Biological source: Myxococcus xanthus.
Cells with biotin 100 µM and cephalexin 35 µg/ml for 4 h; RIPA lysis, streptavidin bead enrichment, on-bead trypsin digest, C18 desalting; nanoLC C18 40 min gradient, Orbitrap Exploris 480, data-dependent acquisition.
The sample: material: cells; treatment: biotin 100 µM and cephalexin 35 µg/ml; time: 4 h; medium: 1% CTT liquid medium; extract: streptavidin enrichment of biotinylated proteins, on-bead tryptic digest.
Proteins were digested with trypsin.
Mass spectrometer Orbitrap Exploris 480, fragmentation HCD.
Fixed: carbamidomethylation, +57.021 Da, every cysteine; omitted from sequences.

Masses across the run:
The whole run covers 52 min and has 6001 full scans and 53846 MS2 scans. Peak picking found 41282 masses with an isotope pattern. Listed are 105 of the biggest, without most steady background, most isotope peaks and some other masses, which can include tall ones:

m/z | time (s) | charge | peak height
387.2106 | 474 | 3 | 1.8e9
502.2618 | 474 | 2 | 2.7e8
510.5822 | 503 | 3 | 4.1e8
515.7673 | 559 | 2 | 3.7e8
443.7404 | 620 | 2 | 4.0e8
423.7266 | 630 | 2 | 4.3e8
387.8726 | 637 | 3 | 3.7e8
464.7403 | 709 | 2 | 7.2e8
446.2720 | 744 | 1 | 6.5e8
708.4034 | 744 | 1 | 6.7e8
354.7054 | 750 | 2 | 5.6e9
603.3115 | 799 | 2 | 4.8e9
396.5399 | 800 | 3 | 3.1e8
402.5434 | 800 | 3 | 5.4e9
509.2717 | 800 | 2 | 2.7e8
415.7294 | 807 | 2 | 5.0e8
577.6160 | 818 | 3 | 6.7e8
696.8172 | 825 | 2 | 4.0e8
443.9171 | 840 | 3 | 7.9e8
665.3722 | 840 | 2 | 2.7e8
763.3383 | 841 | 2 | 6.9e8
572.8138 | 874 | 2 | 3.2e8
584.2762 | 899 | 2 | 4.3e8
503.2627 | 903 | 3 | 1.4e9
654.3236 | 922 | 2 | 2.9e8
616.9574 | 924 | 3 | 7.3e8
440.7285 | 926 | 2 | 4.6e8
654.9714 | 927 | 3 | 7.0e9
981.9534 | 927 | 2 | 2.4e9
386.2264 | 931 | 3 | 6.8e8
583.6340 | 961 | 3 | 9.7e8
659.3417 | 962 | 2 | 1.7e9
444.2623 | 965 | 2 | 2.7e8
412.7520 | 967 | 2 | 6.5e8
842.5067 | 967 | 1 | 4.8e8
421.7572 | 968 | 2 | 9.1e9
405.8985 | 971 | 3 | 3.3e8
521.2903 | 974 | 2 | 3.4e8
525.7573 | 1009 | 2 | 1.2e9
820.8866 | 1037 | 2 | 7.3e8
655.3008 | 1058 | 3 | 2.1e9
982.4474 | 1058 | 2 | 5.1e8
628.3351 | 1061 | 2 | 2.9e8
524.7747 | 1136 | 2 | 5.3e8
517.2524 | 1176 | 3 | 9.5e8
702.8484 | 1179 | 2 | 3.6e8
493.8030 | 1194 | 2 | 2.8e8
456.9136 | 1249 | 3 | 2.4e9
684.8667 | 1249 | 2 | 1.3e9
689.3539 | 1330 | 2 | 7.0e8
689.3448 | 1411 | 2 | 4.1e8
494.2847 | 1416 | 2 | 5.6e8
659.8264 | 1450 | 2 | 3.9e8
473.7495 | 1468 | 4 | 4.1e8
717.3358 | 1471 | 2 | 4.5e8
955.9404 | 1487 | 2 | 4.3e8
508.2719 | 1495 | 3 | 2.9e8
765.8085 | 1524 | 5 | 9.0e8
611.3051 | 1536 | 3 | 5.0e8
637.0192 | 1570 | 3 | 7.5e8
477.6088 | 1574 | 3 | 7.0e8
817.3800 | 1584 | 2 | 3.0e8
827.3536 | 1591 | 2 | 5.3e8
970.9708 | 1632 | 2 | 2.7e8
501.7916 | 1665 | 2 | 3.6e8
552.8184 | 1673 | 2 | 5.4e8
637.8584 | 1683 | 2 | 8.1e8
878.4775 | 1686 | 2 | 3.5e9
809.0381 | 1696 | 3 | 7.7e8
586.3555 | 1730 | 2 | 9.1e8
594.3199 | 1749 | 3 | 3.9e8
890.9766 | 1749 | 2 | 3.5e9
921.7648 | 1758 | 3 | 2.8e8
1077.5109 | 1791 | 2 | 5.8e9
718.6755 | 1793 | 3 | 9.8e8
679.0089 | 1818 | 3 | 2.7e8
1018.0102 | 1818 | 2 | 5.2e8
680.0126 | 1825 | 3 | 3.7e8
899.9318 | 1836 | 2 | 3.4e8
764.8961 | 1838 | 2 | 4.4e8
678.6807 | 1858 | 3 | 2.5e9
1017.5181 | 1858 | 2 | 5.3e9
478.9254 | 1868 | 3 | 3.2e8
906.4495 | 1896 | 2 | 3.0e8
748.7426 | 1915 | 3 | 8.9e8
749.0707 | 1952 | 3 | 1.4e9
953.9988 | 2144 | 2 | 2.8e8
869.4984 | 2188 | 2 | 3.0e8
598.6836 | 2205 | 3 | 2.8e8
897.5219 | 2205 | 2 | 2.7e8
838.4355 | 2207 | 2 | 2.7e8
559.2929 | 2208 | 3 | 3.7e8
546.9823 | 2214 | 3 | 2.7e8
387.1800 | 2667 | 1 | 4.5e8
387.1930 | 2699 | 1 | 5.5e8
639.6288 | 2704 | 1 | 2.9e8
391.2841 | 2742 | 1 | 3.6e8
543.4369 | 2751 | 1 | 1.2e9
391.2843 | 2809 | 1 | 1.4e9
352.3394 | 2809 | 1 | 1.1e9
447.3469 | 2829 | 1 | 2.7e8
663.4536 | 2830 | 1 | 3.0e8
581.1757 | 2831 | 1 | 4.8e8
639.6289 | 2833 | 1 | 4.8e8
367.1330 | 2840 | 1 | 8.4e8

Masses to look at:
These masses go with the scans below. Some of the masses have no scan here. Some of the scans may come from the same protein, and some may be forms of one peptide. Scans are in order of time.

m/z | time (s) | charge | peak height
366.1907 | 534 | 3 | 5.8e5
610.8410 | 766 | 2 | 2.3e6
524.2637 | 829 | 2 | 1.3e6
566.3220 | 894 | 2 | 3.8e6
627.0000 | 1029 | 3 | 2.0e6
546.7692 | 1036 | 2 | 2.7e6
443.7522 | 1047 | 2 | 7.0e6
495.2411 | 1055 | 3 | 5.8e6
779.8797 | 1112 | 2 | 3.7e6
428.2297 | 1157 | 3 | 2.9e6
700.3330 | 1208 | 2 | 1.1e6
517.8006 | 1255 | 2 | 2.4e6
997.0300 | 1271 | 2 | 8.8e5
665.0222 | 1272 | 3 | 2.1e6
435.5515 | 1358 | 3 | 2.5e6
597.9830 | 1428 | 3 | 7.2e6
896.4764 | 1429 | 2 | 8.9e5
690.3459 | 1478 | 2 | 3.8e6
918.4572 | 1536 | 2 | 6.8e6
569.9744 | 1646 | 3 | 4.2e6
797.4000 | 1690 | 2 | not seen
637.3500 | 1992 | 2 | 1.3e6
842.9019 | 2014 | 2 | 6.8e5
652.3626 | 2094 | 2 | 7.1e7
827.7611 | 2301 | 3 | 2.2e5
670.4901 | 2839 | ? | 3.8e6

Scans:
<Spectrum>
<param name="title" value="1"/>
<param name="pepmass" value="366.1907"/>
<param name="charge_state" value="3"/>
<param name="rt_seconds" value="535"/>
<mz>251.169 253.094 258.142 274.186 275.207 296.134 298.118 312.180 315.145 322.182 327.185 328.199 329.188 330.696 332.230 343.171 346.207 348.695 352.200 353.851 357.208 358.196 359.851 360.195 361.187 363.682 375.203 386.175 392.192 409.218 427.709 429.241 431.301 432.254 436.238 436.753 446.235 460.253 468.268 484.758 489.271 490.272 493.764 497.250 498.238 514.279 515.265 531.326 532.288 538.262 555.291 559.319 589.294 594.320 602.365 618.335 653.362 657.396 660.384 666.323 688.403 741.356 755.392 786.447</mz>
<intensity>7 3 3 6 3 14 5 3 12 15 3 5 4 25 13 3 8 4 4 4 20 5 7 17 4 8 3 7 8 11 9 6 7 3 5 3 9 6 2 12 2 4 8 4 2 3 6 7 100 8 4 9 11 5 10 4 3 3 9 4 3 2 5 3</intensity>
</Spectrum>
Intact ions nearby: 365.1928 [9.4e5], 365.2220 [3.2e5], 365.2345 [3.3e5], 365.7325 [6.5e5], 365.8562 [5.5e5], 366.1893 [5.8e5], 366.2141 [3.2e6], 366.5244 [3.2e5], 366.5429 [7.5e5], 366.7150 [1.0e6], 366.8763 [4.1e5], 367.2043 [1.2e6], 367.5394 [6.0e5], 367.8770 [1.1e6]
First choice: no peptide assigned

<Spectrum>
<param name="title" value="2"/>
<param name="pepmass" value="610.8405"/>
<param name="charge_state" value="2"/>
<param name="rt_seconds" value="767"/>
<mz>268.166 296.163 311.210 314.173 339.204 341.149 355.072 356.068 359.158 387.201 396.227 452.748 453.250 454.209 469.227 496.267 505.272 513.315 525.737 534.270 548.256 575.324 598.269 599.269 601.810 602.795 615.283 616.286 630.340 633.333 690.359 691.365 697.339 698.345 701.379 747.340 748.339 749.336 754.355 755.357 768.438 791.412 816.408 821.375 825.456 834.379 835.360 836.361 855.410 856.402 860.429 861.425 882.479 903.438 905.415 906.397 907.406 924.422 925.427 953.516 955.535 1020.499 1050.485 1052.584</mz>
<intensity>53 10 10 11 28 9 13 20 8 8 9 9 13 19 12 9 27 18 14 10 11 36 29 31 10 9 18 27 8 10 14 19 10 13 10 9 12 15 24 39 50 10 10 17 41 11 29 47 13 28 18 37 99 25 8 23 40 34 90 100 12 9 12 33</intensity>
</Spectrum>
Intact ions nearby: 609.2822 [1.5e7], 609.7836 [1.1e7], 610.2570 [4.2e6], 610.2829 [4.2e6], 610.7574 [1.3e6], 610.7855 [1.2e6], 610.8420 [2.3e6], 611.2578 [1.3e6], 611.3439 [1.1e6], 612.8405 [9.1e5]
First choice: APVAGGPSAPVAAR (confidence 0.99)
Interpreted peaks:
  513.32 y5
  768.44 y8
  825.46 y9
  882.48 y10
  953.52 y11
  1052.58 y12
  575.32 y13++
  268.17 b3
  339.20 b4
  396.23 b5
  453.25 b6
  690.36 b9-H2O
  311.21 a4

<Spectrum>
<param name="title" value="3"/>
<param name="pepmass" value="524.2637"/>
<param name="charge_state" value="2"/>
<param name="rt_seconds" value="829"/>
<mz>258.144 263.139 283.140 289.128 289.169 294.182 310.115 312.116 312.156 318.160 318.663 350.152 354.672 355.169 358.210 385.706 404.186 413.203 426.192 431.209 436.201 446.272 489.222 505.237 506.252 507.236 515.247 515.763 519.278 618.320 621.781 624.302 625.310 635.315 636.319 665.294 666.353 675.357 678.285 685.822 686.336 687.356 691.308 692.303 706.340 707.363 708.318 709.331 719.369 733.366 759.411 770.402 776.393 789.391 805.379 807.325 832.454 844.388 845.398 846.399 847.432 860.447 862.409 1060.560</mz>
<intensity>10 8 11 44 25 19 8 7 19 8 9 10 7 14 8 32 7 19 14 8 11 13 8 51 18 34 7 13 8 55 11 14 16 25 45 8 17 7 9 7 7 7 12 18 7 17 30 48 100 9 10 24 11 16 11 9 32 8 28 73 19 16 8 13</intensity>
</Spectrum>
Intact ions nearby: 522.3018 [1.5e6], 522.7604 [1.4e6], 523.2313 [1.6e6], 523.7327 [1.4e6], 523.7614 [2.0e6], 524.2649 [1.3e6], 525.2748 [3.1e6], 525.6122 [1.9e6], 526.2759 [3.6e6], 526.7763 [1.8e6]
First choice: unknown

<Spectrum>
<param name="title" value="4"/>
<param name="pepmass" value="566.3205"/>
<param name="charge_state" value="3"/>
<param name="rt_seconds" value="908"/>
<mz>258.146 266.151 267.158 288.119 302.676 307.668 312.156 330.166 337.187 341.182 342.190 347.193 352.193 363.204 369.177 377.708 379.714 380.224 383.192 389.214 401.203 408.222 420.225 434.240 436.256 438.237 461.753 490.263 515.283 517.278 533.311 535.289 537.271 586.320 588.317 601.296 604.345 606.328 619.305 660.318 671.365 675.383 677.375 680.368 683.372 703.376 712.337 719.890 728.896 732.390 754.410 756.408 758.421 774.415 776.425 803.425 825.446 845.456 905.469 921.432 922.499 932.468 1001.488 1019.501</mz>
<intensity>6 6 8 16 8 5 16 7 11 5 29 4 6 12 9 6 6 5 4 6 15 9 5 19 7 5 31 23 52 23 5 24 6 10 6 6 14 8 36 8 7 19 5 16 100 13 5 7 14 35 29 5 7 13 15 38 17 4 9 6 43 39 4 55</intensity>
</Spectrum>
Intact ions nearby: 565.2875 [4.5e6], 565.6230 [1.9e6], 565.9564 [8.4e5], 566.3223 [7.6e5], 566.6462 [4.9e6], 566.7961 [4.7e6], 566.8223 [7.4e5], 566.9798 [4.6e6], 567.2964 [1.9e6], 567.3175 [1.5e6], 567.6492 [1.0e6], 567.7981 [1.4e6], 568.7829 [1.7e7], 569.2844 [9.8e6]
First choice: no peptide assigned
Seems to contain ions of: ISEALETVDR (2+, m/z 566.79): b3 330.17, y3 389.21, b4 401.20, y4 490.26, y5 619.31, y6 732.39, y7 803.43, y8 932.47, y9 1019.50

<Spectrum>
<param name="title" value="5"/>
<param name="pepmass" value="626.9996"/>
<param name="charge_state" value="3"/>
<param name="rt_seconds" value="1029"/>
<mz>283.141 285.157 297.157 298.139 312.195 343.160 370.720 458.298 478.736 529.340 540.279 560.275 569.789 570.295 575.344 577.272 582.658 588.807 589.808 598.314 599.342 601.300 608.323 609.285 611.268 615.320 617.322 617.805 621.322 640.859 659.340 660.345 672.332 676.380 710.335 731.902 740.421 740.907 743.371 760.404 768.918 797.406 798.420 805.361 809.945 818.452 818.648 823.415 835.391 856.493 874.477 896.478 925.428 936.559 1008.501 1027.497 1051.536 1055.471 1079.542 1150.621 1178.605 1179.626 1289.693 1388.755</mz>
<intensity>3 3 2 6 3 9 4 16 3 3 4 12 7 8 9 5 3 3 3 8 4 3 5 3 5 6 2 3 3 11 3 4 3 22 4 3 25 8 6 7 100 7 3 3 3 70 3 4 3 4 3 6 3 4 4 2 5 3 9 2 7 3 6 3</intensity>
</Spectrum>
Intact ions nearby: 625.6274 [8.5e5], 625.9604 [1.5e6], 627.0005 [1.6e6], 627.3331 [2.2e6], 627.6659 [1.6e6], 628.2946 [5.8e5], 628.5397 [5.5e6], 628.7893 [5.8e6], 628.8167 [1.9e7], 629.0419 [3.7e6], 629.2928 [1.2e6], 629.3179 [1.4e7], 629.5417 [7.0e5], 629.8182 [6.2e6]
First choice: DQVGQAMGRPVPNAPITK (confidence 0.99)
Interpreted peaks:
  458.30 y4
  529.34 y5
  740.42 y7
  370.72 y7++
  936.56 y9
  575.34 y11++
  640.86 y12++
  676.38 y13++
  768.92 y15++
  818.45 y16++
  343.16 b3
  570.30 b11++
  731.90 y14-NH3++
  760.40 y15-NH3++
  809.95 y16-NH3++
  925.43 b9-H2O
  621.32 precursor-NH3+++
  283.14 internal PNA
  285.16 internal QVG
  312.20 internal PIT

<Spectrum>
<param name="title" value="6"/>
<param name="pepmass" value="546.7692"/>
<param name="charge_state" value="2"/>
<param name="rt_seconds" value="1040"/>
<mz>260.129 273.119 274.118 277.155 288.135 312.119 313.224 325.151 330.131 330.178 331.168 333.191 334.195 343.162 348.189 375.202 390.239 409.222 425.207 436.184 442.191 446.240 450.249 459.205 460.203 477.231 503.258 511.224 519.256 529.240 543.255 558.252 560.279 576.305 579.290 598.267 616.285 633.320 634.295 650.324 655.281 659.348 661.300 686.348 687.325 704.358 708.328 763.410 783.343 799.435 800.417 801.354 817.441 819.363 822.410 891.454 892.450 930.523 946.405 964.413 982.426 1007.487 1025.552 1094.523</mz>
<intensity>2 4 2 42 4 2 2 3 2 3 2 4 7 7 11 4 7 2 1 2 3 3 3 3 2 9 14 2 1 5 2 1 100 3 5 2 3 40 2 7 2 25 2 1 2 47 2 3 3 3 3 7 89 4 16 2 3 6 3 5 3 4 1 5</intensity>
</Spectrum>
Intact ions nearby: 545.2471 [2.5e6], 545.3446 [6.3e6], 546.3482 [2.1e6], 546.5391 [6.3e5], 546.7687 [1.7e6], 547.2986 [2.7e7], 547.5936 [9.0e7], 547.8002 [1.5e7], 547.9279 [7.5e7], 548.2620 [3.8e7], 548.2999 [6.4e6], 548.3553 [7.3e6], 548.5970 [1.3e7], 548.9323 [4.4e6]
First choice: EAELAEGFAR (confidence 0.90)
Interpreted peaks:
  450.25 y4
  579.29 y5
  650.32 y6
  763.41 y7
  892.45 y8
  330.13 b3
  312.12 b3-H2O
  425.21 b4-H2O

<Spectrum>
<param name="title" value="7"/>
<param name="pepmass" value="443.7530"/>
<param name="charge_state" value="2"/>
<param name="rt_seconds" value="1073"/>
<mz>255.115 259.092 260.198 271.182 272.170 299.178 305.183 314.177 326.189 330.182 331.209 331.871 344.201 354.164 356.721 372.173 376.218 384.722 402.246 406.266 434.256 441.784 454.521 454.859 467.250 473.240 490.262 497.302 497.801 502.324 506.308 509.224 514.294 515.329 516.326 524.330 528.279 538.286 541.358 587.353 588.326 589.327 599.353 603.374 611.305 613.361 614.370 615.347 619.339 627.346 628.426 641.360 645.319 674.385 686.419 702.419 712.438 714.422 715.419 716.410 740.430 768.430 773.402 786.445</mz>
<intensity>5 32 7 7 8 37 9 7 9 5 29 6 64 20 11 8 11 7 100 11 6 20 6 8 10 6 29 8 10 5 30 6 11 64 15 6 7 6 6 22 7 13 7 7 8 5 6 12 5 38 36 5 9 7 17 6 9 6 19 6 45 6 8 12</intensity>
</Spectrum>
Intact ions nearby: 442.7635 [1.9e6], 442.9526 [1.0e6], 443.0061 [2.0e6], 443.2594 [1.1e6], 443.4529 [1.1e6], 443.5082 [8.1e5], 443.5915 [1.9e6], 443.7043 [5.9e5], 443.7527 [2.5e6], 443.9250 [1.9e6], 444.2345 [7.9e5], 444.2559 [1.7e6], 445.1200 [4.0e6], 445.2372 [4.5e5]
First choice: LEELNLR (confidence 0.60)
Interpreted peaks:
  402.25 y3
  515.33 y4
  773.40 y6
  372.17 b3
  271.18 y2-NH3
  627.35 y5-NH3
  314.18 y5-NH3++
  354.16 b3-H2O
  467.25 b4-H2O
Looks chimeric with: VLREELVNAASK (3+, m/z 443.59): y3 305.18, y4 376.22, y5 490.26, y6 589.33, y7 702.42, b6 740.43

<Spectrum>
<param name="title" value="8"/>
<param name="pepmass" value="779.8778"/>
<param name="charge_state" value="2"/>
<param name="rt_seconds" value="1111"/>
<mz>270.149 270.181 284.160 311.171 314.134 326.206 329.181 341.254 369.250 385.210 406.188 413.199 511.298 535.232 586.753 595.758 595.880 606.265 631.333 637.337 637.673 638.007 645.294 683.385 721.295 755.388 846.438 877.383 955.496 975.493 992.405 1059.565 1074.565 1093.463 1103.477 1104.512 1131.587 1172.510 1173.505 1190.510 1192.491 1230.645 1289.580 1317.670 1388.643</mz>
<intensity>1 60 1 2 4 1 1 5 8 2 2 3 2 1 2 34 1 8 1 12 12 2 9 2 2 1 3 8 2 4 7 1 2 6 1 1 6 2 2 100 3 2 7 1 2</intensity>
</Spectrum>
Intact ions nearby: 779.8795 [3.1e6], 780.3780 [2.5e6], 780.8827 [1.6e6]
First choice: AVVVPTDVGDAEACR (confidence 0.99)
Interpreted peaks:
  406.19 y3
  535.23 y4
  606.27 y5
  721.30 y6
  877.38 y8
  992.41 y9
  1093.46 y10
  1190.51 y11
  595.76 y11++
  1289.58 y12
  645.29 y12++
  1388.64 y13
  270.18 b3
  369.25 b4
  1172.51 y11-H2O
  586.75 y11-H2O++
  341.25 a4
  314.13 internal PTD
  1173.51 y11-H2O 13C

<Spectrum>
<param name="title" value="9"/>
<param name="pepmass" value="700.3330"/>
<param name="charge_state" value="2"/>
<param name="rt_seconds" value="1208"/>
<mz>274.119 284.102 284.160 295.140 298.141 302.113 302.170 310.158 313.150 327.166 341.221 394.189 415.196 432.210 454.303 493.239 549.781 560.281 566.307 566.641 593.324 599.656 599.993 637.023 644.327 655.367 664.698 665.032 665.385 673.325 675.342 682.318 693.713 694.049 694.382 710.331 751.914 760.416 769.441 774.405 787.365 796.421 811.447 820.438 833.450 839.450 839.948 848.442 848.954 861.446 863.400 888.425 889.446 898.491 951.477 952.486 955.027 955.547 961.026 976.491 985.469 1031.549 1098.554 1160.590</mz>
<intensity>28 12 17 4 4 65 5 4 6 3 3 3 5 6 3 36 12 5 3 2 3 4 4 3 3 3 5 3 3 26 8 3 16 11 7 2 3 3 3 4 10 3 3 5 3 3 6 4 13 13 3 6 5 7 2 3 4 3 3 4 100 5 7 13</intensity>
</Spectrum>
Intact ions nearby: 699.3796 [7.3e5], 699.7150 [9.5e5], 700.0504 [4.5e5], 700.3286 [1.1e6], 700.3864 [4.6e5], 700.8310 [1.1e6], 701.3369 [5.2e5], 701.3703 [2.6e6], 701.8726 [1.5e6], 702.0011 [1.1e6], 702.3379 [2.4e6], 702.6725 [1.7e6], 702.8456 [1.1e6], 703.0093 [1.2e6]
First choice: DWLPTNPSNEAR (confidence 0.90)
Interpreted peaks:
  673.33 y6
  787.37 y7
  394.19 y7++
  888.43 y8
  985.47 y9
  493.24 y9++
  1098.55 y10
  549.78 y10++
  302.11 b2
  415.20 b3
  284.10 b2-H2O
  274.12 a2
  295.14 internal PTN-H2O
  313.15 internal PTN

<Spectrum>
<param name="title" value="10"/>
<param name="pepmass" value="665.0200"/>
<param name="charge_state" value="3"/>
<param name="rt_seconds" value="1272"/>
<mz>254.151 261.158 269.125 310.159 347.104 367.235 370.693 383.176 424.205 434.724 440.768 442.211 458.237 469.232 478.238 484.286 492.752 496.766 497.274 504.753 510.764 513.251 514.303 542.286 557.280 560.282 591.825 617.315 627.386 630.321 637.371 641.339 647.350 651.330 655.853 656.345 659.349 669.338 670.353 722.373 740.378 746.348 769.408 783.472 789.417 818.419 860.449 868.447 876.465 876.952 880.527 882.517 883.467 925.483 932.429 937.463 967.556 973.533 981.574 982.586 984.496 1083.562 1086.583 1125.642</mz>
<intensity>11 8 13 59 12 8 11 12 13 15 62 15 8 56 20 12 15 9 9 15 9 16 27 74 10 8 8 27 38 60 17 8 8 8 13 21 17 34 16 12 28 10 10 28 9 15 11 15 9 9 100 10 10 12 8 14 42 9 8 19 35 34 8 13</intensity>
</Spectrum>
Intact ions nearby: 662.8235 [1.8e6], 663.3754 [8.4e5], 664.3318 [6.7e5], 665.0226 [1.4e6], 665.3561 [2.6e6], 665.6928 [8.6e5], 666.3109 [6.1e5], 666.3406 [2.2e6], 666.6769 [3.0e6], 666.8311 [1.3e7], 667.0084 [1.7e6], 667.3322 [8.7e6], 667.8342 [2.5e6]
First choice: SK[Biotin]AGVAQSASPGVLAAQPK (confidence 0.90)
Interpreted peaks:
  514.30 y5
  627.39 y6
  783.47 y8
  880.53 y9
  440.77 y9++
  967.56 y10
  484.29 y10++
  1125.64 y12
  442.21 b2
  513.25 b3
  669.34 b5
  740.38 b6
  370.69 b6++
  868.45 b7
  434.72 b7++
  478.24 b8++
  557.28 b10++
  497.27 y5-NH3
  424.21 b2-H2O
  651.33 b5-H2O
  722.37 b6-H2O
  937.46 b8-H2O
  469.23 b8-H2O++
  504.75 b9-H2O++
  659.35 precursor-NH3+++
  254.15 internal PGV
  367.24 internal PGVL

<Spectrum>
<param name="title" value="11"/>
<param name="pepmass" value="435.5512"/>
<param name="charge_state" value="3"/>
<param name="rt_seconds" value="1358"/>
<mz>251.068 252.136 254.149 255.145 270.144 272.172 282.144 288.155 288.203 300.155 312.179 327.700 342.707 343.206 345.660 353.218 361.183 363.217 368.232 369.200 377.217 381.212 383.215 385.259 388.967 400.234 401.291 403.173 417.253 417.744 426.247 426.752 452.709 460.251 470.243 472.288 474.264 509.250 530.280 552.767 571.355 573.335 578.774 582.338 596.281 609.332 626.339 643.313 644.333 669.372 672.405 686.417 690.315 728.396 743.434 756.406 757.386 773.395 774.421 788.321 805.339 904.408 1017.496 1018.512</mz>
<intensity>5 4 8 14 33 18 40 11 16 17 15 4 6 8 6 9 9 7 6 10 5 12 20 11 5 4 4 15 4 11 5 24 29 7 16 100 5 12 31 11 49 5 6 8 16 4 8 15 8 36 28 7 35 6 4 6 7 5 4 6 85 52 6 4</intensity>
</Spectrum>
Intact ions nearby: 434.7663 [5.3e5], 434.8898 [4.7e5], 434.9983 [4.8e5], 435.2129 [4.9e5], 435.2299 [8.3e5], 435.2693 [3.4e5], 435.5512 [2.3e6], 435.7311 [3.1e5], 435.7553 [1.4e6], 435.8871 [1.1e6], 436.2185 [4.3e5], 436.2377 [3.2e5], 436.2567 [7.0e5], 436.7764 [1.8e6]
First choice: LSSLVDCFAHR (confidence 0.99)
Interpreted peaks:
  312.18 y2
  383.22 y3
  530.28 y4
  690.32 y5
  345.66 y5++
  805.34 y6
  403.17 y6++
  904.41 y7
  452.71 y7++
  1017.50 y8
  509.25 y8++
  552.77 y9++
  596.28 y10++
  288.16 b3
  788.32 y6-NH3
  270.14 b3-H2O

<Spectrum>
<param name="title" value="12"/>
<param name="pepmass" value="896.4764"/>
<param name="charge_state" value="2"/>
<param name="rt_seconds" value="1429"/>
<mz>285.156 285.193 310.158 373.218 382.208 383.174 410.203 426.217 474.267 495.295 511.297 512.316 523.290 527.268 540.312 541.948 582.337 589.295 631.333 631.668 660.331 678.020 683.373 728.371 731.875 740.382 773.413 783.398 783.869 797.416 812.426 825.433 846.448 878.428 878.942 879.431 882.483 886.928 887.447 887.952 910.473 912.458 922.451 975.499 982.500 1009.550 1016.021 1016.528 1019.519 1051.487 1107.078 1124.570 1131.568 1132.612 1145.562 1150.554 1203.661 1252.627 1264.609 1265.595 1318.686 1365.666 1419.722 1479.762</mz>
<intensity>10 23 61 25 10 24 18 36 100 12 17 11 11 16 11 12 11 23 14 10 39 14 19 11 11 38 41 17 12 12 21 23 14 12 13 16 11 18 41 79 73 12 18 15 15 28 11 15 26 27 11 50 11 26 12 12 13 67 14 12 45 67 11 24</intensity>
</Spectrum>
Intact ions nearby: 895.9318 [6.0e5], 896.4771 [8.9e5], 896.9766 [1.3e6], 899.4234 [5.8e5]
First choice: AAGLNLQDVHLADTPTR (confidence 0.90)
Interpreted peaks:
  373.22 y3
  474.27 y4
  589.30 y5
  660.33 y6
  773.41 y7
  910.47 y8
  1009.55 y9
  1124.57 y10
  1252.63 y11
  1479.76 y13
  740.38 y13++
  825.43 y15++
  540.31 b6
  783.40 b8
  1019.52 b10
  1132.61 b11
  1203.66 b12
  1318.69 b13
  1419.72 b14
  731.88 y13-NH3++
  410.20 b5-NH3
  523.29 b6-NH3
  512.32 a6
  887.95 precursor-NH3++
  285.16 internal GLN

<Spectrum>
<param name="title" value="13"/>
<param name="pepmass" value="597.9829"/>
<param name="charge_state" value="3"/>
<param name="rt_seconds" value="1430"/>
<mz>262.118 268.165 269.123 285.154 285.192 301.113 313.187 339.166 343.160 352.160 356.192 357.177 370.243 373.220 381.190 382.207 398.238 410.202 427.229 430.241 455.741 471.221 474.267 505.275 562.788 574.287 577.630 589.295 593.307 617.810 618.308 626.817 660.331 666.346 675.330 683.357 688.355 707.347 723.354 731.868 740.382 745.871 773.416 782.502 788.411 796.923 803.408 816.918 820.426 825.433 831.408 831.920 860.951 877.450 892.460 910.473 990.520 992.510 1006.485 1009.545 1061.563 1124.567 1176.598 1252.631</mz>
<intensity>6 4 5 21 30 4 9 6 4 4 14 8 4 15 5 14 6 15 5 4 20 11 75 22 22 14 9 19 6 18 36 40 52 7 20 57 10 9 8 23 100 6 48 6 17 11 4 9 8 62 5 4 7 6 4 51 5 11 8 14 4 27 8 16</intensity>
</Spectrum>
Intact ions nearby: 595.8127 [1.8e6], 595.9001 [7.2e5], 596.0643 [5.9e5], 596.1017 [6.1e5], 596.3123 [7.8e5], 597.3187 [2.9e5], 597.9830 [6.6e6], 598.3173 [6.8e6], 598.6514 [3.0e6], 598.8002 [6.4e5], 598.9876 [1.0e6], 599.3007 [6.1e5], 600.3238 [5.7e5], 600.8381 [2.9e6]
The same neutral mass as scan 12, at another charge and at about the same time. The peaks in common include scan 12's y6, y7, y8, y9, y10, y11, y13++ and y15++.
First choice: AAGLNLQDVHLADTPTR (confidence 0.99)
Interpreted peaks:
  373.22 y3
  474.27 y4
  589.30 y5
  660.33 y6
  773.42 y7
  910.47 y8
  455.74 y8++
  1009.55 y9
  505.28 y9++
  1124.57 y10
  562.79 y10++
  1252.63 y11
  626.82 y11++
  683.36 y12++
  740.38 y13++
  796.92 y14++
  825.43 y15++
  860.95 y16++
  313.19 b4
  427.23 b5
  356.19 y3-NH3
  892.46 y8-H2O
  992.51 y9-NH3
  617.81 y11-H2O++
  618.31 y11-NH3++
  731.87 y13-NH3++
  788.41 y14-NH3++
  816.92 y15-NH3++
  410.20 b5-NH3
  285.19 a4
  285.15 internal GLN
  343.16 internal QDV
  352.16 internal DVH
  357.18 internal LQD
  398.24 internal GLNL
  471.22 internal NLQD

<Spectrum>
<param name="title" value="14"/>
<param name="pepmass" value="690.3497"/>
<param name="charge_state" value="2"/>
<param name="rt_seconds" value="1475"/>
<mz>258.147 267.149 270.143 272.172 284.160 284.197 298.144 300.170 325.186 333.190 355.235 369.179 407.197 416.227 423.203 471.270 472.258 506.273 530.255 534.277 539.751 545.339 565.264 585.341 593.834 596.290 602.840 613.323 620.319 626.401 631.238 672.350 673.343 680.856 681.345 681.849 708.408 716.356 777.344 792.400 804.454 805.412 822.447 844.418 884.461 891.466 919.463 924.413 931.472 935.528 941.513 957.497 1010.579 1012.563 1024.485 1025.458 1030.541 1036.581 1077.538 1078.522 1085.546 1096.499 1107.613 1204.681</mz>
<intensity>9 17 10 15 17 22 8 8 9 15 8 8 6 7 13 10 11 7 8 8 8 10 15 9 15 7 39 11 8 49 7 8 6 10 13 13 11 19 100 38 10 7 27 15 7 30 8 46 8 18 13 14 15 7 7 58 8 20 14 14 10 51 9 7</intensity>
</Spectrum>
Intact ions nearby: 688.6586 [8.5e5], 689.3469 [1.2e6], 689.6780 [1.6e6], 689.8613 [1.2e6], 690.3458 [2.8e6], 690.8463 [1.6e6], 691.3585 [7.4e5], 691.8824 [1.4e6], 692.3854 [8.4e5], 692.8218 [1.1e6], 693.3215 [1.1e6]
First choice: FFQLQSVEEPR (confidence 0.90)
Interpreted peaks:
  272.17 y2
  530.26 y4
  716.36 y6
  844.42 y7
  957.50 y8
  1085.55 y9
  423.20 b3
  534.28 y9-H2O++
  267.15 a2
  681.35 precursor-H2O++
  681.85 precursor-H2O++ 13C

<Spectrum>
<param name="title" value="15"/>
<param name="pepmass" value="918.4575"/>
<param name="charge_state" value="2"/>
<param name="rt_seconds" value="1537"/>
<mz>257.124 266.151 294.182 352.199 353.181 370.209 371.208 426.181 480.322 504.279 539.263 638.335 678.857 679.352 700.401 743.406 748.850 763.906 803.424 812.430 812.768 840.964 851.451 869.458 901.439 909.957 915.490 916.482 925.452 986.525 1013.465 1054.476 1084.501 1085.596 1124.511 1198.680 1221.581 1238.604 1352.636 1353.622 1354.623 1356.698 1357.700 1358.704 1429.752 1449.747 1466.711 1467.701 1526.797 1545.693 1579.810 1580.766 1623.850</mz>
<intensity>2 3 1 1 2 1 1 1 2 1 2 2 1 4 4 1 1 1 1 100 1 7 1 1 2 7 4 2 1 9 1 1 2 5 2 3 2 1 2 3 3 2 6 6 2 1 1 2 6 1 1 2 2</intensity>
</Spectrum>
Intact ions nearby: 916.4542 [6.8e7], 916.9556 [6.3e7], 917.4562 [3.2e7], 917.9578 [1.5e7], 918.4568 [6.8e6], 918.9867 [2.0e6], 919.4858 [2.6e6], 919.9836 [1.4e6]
First choice: RVRAWTESDNAFLDR (confidence 0.50)
Interpreted peaks:
  1353.62 y11
  1580.77 y13
  986.53 b8
  1084.50 b9-NH3
  909.96 precursor-NH3++
  1354.62 y11 13C
Looks chimeric with: VNPPACLVATNPVTLDR (2+, m/z 918.98): y4 504.28, y6 700.40, y8 915.49, y10 1085.60, y11 1198.68, y12 1358.70, y13 1429.75, y14 1526.80, y15 1623.85

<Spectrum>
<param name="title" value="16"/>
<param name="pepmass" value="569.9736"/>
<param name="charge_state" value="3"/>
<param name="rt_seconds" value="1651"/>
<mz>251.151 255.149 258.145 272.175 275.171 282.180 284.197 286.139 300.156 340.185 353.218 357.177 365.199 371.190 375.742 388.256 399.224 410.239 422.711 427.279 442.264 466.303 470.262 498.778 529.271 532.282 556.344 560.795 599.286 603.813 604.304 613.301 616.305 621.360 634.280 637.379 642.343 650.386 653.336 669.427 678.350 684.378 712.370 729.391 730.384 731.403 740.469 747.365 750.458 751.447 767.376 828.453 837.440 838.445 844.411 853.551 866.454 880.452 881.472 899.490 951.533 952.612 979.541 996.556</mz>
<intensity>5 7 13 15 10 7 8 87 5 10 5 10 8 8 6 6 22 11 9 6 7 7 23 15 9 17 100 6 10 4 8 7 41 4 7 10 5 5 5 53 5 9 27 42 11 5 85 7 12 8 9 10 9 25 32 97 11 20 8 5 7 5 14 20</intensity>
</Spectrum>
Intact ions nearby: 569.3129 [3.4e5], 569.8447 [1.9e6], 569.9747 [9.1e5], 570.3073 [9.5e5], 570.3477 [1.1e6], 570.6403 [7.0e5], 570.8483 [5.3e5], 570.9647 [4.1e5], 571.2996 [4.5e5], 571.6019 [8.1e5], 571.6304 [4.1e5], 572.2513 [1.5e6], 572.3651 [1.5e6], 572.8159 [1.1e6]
First choice: LPELCVPAVISSHSAK (confidence 0.99)
Interpreted peaks:
  529.27 y5
  616.31 y6
  729.39 y7
  365.20 y7++
  828.45 y8
  899.49 y9
  996.56 y10
  498.78 y10++
  532.28 y15+++
  340.19 b3
  613.30 b5
  712.37 b6
  880.45 b8
  979.54 b9
  599.29 y6-NH3
  881.47 y9-H2O
  684.38 a6
  951.53 a9
  284.20 internal AVI
Looks chimeric with: DAVLALPALQK (2+, m/z 569.84): y2 275.17, b3 286.14, y3 388.26, b4 399.22, b5 470.26, y5 556.34, y6 669.43, y7 740.47, y8 853.55, y9 952.61

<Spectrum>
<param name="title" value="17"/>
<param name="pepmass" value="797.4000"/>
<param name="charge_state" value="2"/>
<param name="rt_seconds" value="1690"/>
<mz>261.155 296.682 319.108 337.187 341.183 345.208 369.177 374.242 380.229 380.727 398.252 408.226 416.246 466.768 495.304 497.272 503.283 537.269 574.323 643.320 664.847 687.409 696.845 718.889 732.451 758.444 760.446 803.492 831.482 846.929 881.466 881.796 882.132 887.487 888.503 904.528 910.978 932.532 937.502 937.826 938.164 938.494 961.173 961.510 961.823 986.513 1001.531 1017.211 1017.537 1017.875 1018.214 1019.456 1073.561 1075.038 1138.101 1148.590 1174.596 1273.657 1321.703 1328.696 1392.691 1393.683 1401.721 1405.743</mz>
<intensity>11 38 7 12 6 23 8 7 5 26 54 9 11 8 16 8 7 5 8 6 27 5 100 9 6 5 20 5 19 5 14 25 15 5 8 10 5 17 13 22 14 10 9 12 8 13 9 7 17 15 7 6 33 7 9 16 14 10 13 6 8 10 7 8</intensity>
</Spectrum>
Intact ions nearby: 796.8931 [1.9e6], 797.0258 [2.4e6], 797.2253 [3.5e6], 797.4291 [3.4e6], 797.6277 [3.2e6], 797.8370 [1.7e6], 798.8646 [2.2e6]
First choice: VTGMGAGTATVTAASGNK (confidence 0.50)
Interpreted peaks:
  261.16 y2
  1148.59 y13
  1393.68 y16

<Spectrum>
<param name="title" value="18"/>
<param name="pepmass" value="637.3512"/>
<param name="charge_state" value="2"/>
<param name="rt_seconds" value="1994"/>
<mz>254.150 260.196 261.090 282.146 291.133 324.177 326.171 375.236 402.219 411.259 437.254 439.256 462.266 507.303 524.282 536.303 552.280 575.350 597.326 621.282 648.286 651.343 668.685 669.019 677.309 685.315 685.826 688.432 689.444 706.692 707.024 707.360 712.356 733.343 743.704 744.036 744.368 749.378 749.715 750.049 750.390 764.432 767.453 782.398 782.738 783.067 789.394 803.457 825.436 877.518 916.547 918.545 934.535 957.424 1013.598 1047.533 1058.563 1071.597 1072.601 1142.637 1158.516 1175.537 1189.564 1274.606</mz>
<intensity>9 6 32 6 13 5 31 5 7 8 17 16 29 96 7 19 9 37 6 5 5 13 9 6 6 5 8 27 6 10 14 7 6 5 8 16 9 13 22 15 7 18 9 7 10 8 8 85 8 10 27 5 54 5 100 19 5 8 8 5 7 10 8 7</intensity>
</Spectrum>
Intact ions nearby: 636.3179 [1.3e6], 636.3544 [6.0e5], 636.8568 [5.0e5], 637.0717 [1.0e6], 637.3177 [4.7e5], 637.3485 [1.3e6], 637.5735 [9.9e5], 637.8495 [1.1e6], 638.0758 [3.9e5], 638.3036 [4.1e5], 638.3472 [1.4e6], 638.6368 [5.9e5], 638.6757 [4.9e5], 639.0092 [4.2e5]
First choice: MEPLDILSLSR (confidence 0.90)
Interpreted peaks:
  375.24 y3
  462.27 y4
  575.35 y5
  688.43 y6
  803.46 y7
  916.55 y8
  1013.60 y9
  507.30 y9++
  1142.64 y10
  261.09 b2
  326.17 internal PLD
  439.26 internal PLDI

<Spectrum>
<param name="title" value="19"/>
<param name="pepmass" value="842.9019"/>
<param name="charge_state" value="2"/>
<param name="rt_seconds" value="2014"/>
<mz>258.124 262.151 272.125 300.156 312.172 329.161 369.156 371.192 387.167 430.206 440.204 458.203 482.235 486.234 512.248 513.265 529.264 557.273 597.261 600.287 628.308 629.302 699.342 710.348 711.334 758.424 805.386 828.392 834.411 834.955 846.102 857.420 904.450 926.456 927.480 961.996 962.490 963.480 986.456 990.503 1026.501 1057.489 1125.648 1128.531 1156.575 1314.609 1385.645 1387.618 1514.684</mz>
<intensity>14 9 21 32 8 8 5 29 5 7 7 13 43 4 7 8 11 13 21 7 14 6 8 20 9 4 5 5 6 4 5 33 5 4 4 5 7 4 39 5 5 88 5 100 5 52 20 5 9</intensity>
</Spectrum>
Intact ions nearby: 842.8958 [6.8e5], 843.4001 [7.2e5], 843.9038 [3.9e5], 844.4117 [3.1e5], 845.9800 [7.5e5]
First choice: VAEAWAAEFLDGYSR (confidence 0.99)
Interpreted peaks:
  262.15 y2
  482.24 y4
  597.26 y5
  710.35 y6
  857.42 y7
  986.46 y8
  1057.49 y9
  1128.53 y10
  1314.61 y11
  1385.65 y12
  1514.68 y13
  300.16 b3
  371.19 b4
  557.27 b5
  628.31 b6
  699.34 b7
  828.39 b8
  258.12 internal AW
  272.13 internal AEA
  329.16 internal AWA
  369.16 internal EAW-H2O
  387.17 internal EAW
  458.20 internal AEAW

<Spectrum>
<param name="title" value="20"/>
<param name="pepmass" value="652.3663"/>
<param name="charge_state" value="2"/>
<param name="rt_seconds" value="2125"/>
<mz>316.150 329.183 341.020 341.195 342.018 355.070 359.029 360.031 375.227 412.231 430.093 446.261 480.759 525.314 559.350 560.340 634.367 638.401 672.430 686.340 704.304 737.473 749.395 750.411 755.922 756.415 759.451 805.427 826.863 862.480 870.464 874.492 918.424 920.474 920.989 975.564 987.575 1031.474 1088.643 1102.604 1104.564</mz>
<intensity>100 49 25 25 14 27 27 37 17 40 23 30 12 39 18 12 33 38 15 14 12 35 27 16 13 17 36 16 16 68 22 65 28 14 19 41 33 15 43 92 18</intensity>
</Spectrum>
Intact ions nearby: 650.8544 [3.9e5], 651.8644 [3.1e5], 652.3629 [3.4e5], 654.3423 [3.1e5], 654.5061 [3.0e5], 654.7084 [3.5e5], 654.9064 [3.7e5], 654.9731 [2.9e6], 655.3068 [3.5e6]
First choice: SLDLDSIIAEVK selected as M+1 (confidence 0.90)
Interpreted peaks:
  375.23 y3
  446.26 y4
  559.35 y5
  672.43 y6
  759.45 y7
  874.49 y8
  987.58 y9
  1102.60 y10
  316.15 b3
Looks chimeric with: SQLILDIFAQR (2+, m/z 652.37): b3 329.18, y5 634.37, y6 749.40, y7 862.48, y8 975.56, y9 1088.64

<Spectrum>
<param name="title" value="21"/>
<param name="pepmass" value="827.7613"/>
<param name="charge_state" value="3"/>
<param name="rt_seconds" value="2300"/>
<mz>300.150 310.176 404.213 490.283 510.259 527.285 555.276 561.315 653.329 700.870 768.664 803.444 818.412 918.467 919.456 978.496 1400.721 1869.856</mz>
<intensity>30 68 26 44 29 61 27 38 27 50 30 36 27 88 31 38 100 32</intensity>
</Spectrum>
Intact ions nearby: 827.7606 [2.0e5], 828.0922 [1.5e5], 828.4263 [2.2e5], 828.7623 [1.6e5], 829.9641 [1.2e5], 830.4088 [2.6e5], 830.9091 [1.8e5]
First choice: GVVEAAPGSELAPASNLDELAALMR (confidence 0.90)
Interpreted peaks:
  490.28 y4
  561.32 y5
  803.44 y7
  918.47 y8
  1400.72 y13
  700.87 y13++
  527.29 b6
  555.28 internal PGSELA

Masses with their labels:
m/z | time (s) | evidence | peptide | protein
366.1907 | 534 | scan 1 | unassigned | -
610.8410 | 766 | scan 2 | APVAGGPSAPVAAR | Protein kinase (A0A7Y4MW15)
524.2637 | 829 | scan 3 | unassigned | -
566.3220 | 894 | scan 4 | unassigned | -
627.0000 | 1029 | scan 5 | DQVGQAMGRPVPNAPITK | Phosphotransferase (A0A7Y4MQX5)
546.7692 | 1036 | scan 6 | EAELAEGFAR | ABC1 domain protein (Q1DED0)
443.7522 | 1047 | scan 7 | LEELNLR (uncertain) | hflX, if the peptide is right
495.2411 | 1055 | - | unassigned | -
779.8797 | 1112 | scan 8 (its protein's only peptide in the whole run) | AVVVPTDVGDAEACR | Short chain dehydrogenase (A0AAE6FVM2) (rests on one peptide)
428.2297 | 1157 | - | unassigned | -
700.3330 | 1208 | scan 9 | DWLPTNPSNEAR | ABC1 domain protein (Q1DED0)
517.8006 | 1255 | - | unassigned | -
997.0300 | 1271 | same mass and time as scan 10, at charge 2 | SK[Biotin]AGVAQSASPGVLAAQPK | Protein kinase (A0A7Y4MW15)
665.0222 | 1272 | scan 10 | SK[Biotin]AGVAQSASPGVLAAQPK | Protein kinase (A0A7Y4MW15)
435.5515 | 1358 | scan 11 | LSSLVDCFAHR | GTP cyclohydrolase I (Q1D858)
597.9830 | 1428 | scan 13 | AAGLNLQDVHLADTPTR | GTP cyclohydrolase I (Q1D858)
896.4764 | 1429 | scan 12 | AAGLNLQDVHLADTPTR | GTP cyclohydrolase I (Q1D858)
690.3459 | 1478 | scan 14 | FFQLQSVEEPR | Methyltransferase type 12 domain-containing protein (Q1D3I5)
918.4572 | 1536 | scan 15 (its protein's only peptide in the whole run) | RVRAWTESDNAFLDR (uncertain) | Peptidase S41 (A0AAE6G4M5), if the peptide is right (rests on one peptide)
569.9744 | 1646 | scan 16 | LPELCVPAVISSHSAK | ABC1 domain protein (Q1DED0)
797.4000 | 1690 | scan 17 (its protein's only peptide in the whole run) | VTGMGAGTATVTAASGNK (uncertain) | Ig-like domain-containing protein (A0A7Y4MTQ6), if the peptide is right (rests on one peptide)
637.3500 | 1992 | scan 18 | MEPLDILSLSR | ABC1 domain protein (Q1DED0)
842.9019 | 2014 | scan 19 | VAEAWAAEFLDGYSR | GTP cyclohydrolase I (Q1D858)
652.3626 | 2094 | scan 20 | SLDLDSIIAEVK selected as M+1 | KRT1 of Homo sapiens (or a close relative), a contaminant
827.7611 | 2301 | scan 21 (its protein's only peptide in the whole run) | GVVEAAPGSELAPASNLDELAALMR | Heptosyltransferase (Q1D3A4) (rests on one peptide)
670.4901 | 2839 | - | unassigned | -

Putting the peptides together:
- Scans 2 and 10: 2 peptides of Protein kinase (HNV28_34040, A0A7Y4MW15). These scans cover residues 494-507 and 526-544 of its 588 residues.
- Scans 6, 9, 16 and 18: 4 peptides of ABC1 domain protein (MXAN_0725, Q1DED0). These scans cover residues 203-212, 217-232, 247-258 and 325-335 of its 434 residues.
- Scans 11, 12, 13 and 19: 3 peptides of GTP cyclohydrolase I (MXAN_2955, Q1D858). These scans cover residues 11-42 and 101-111 of its 185 residues.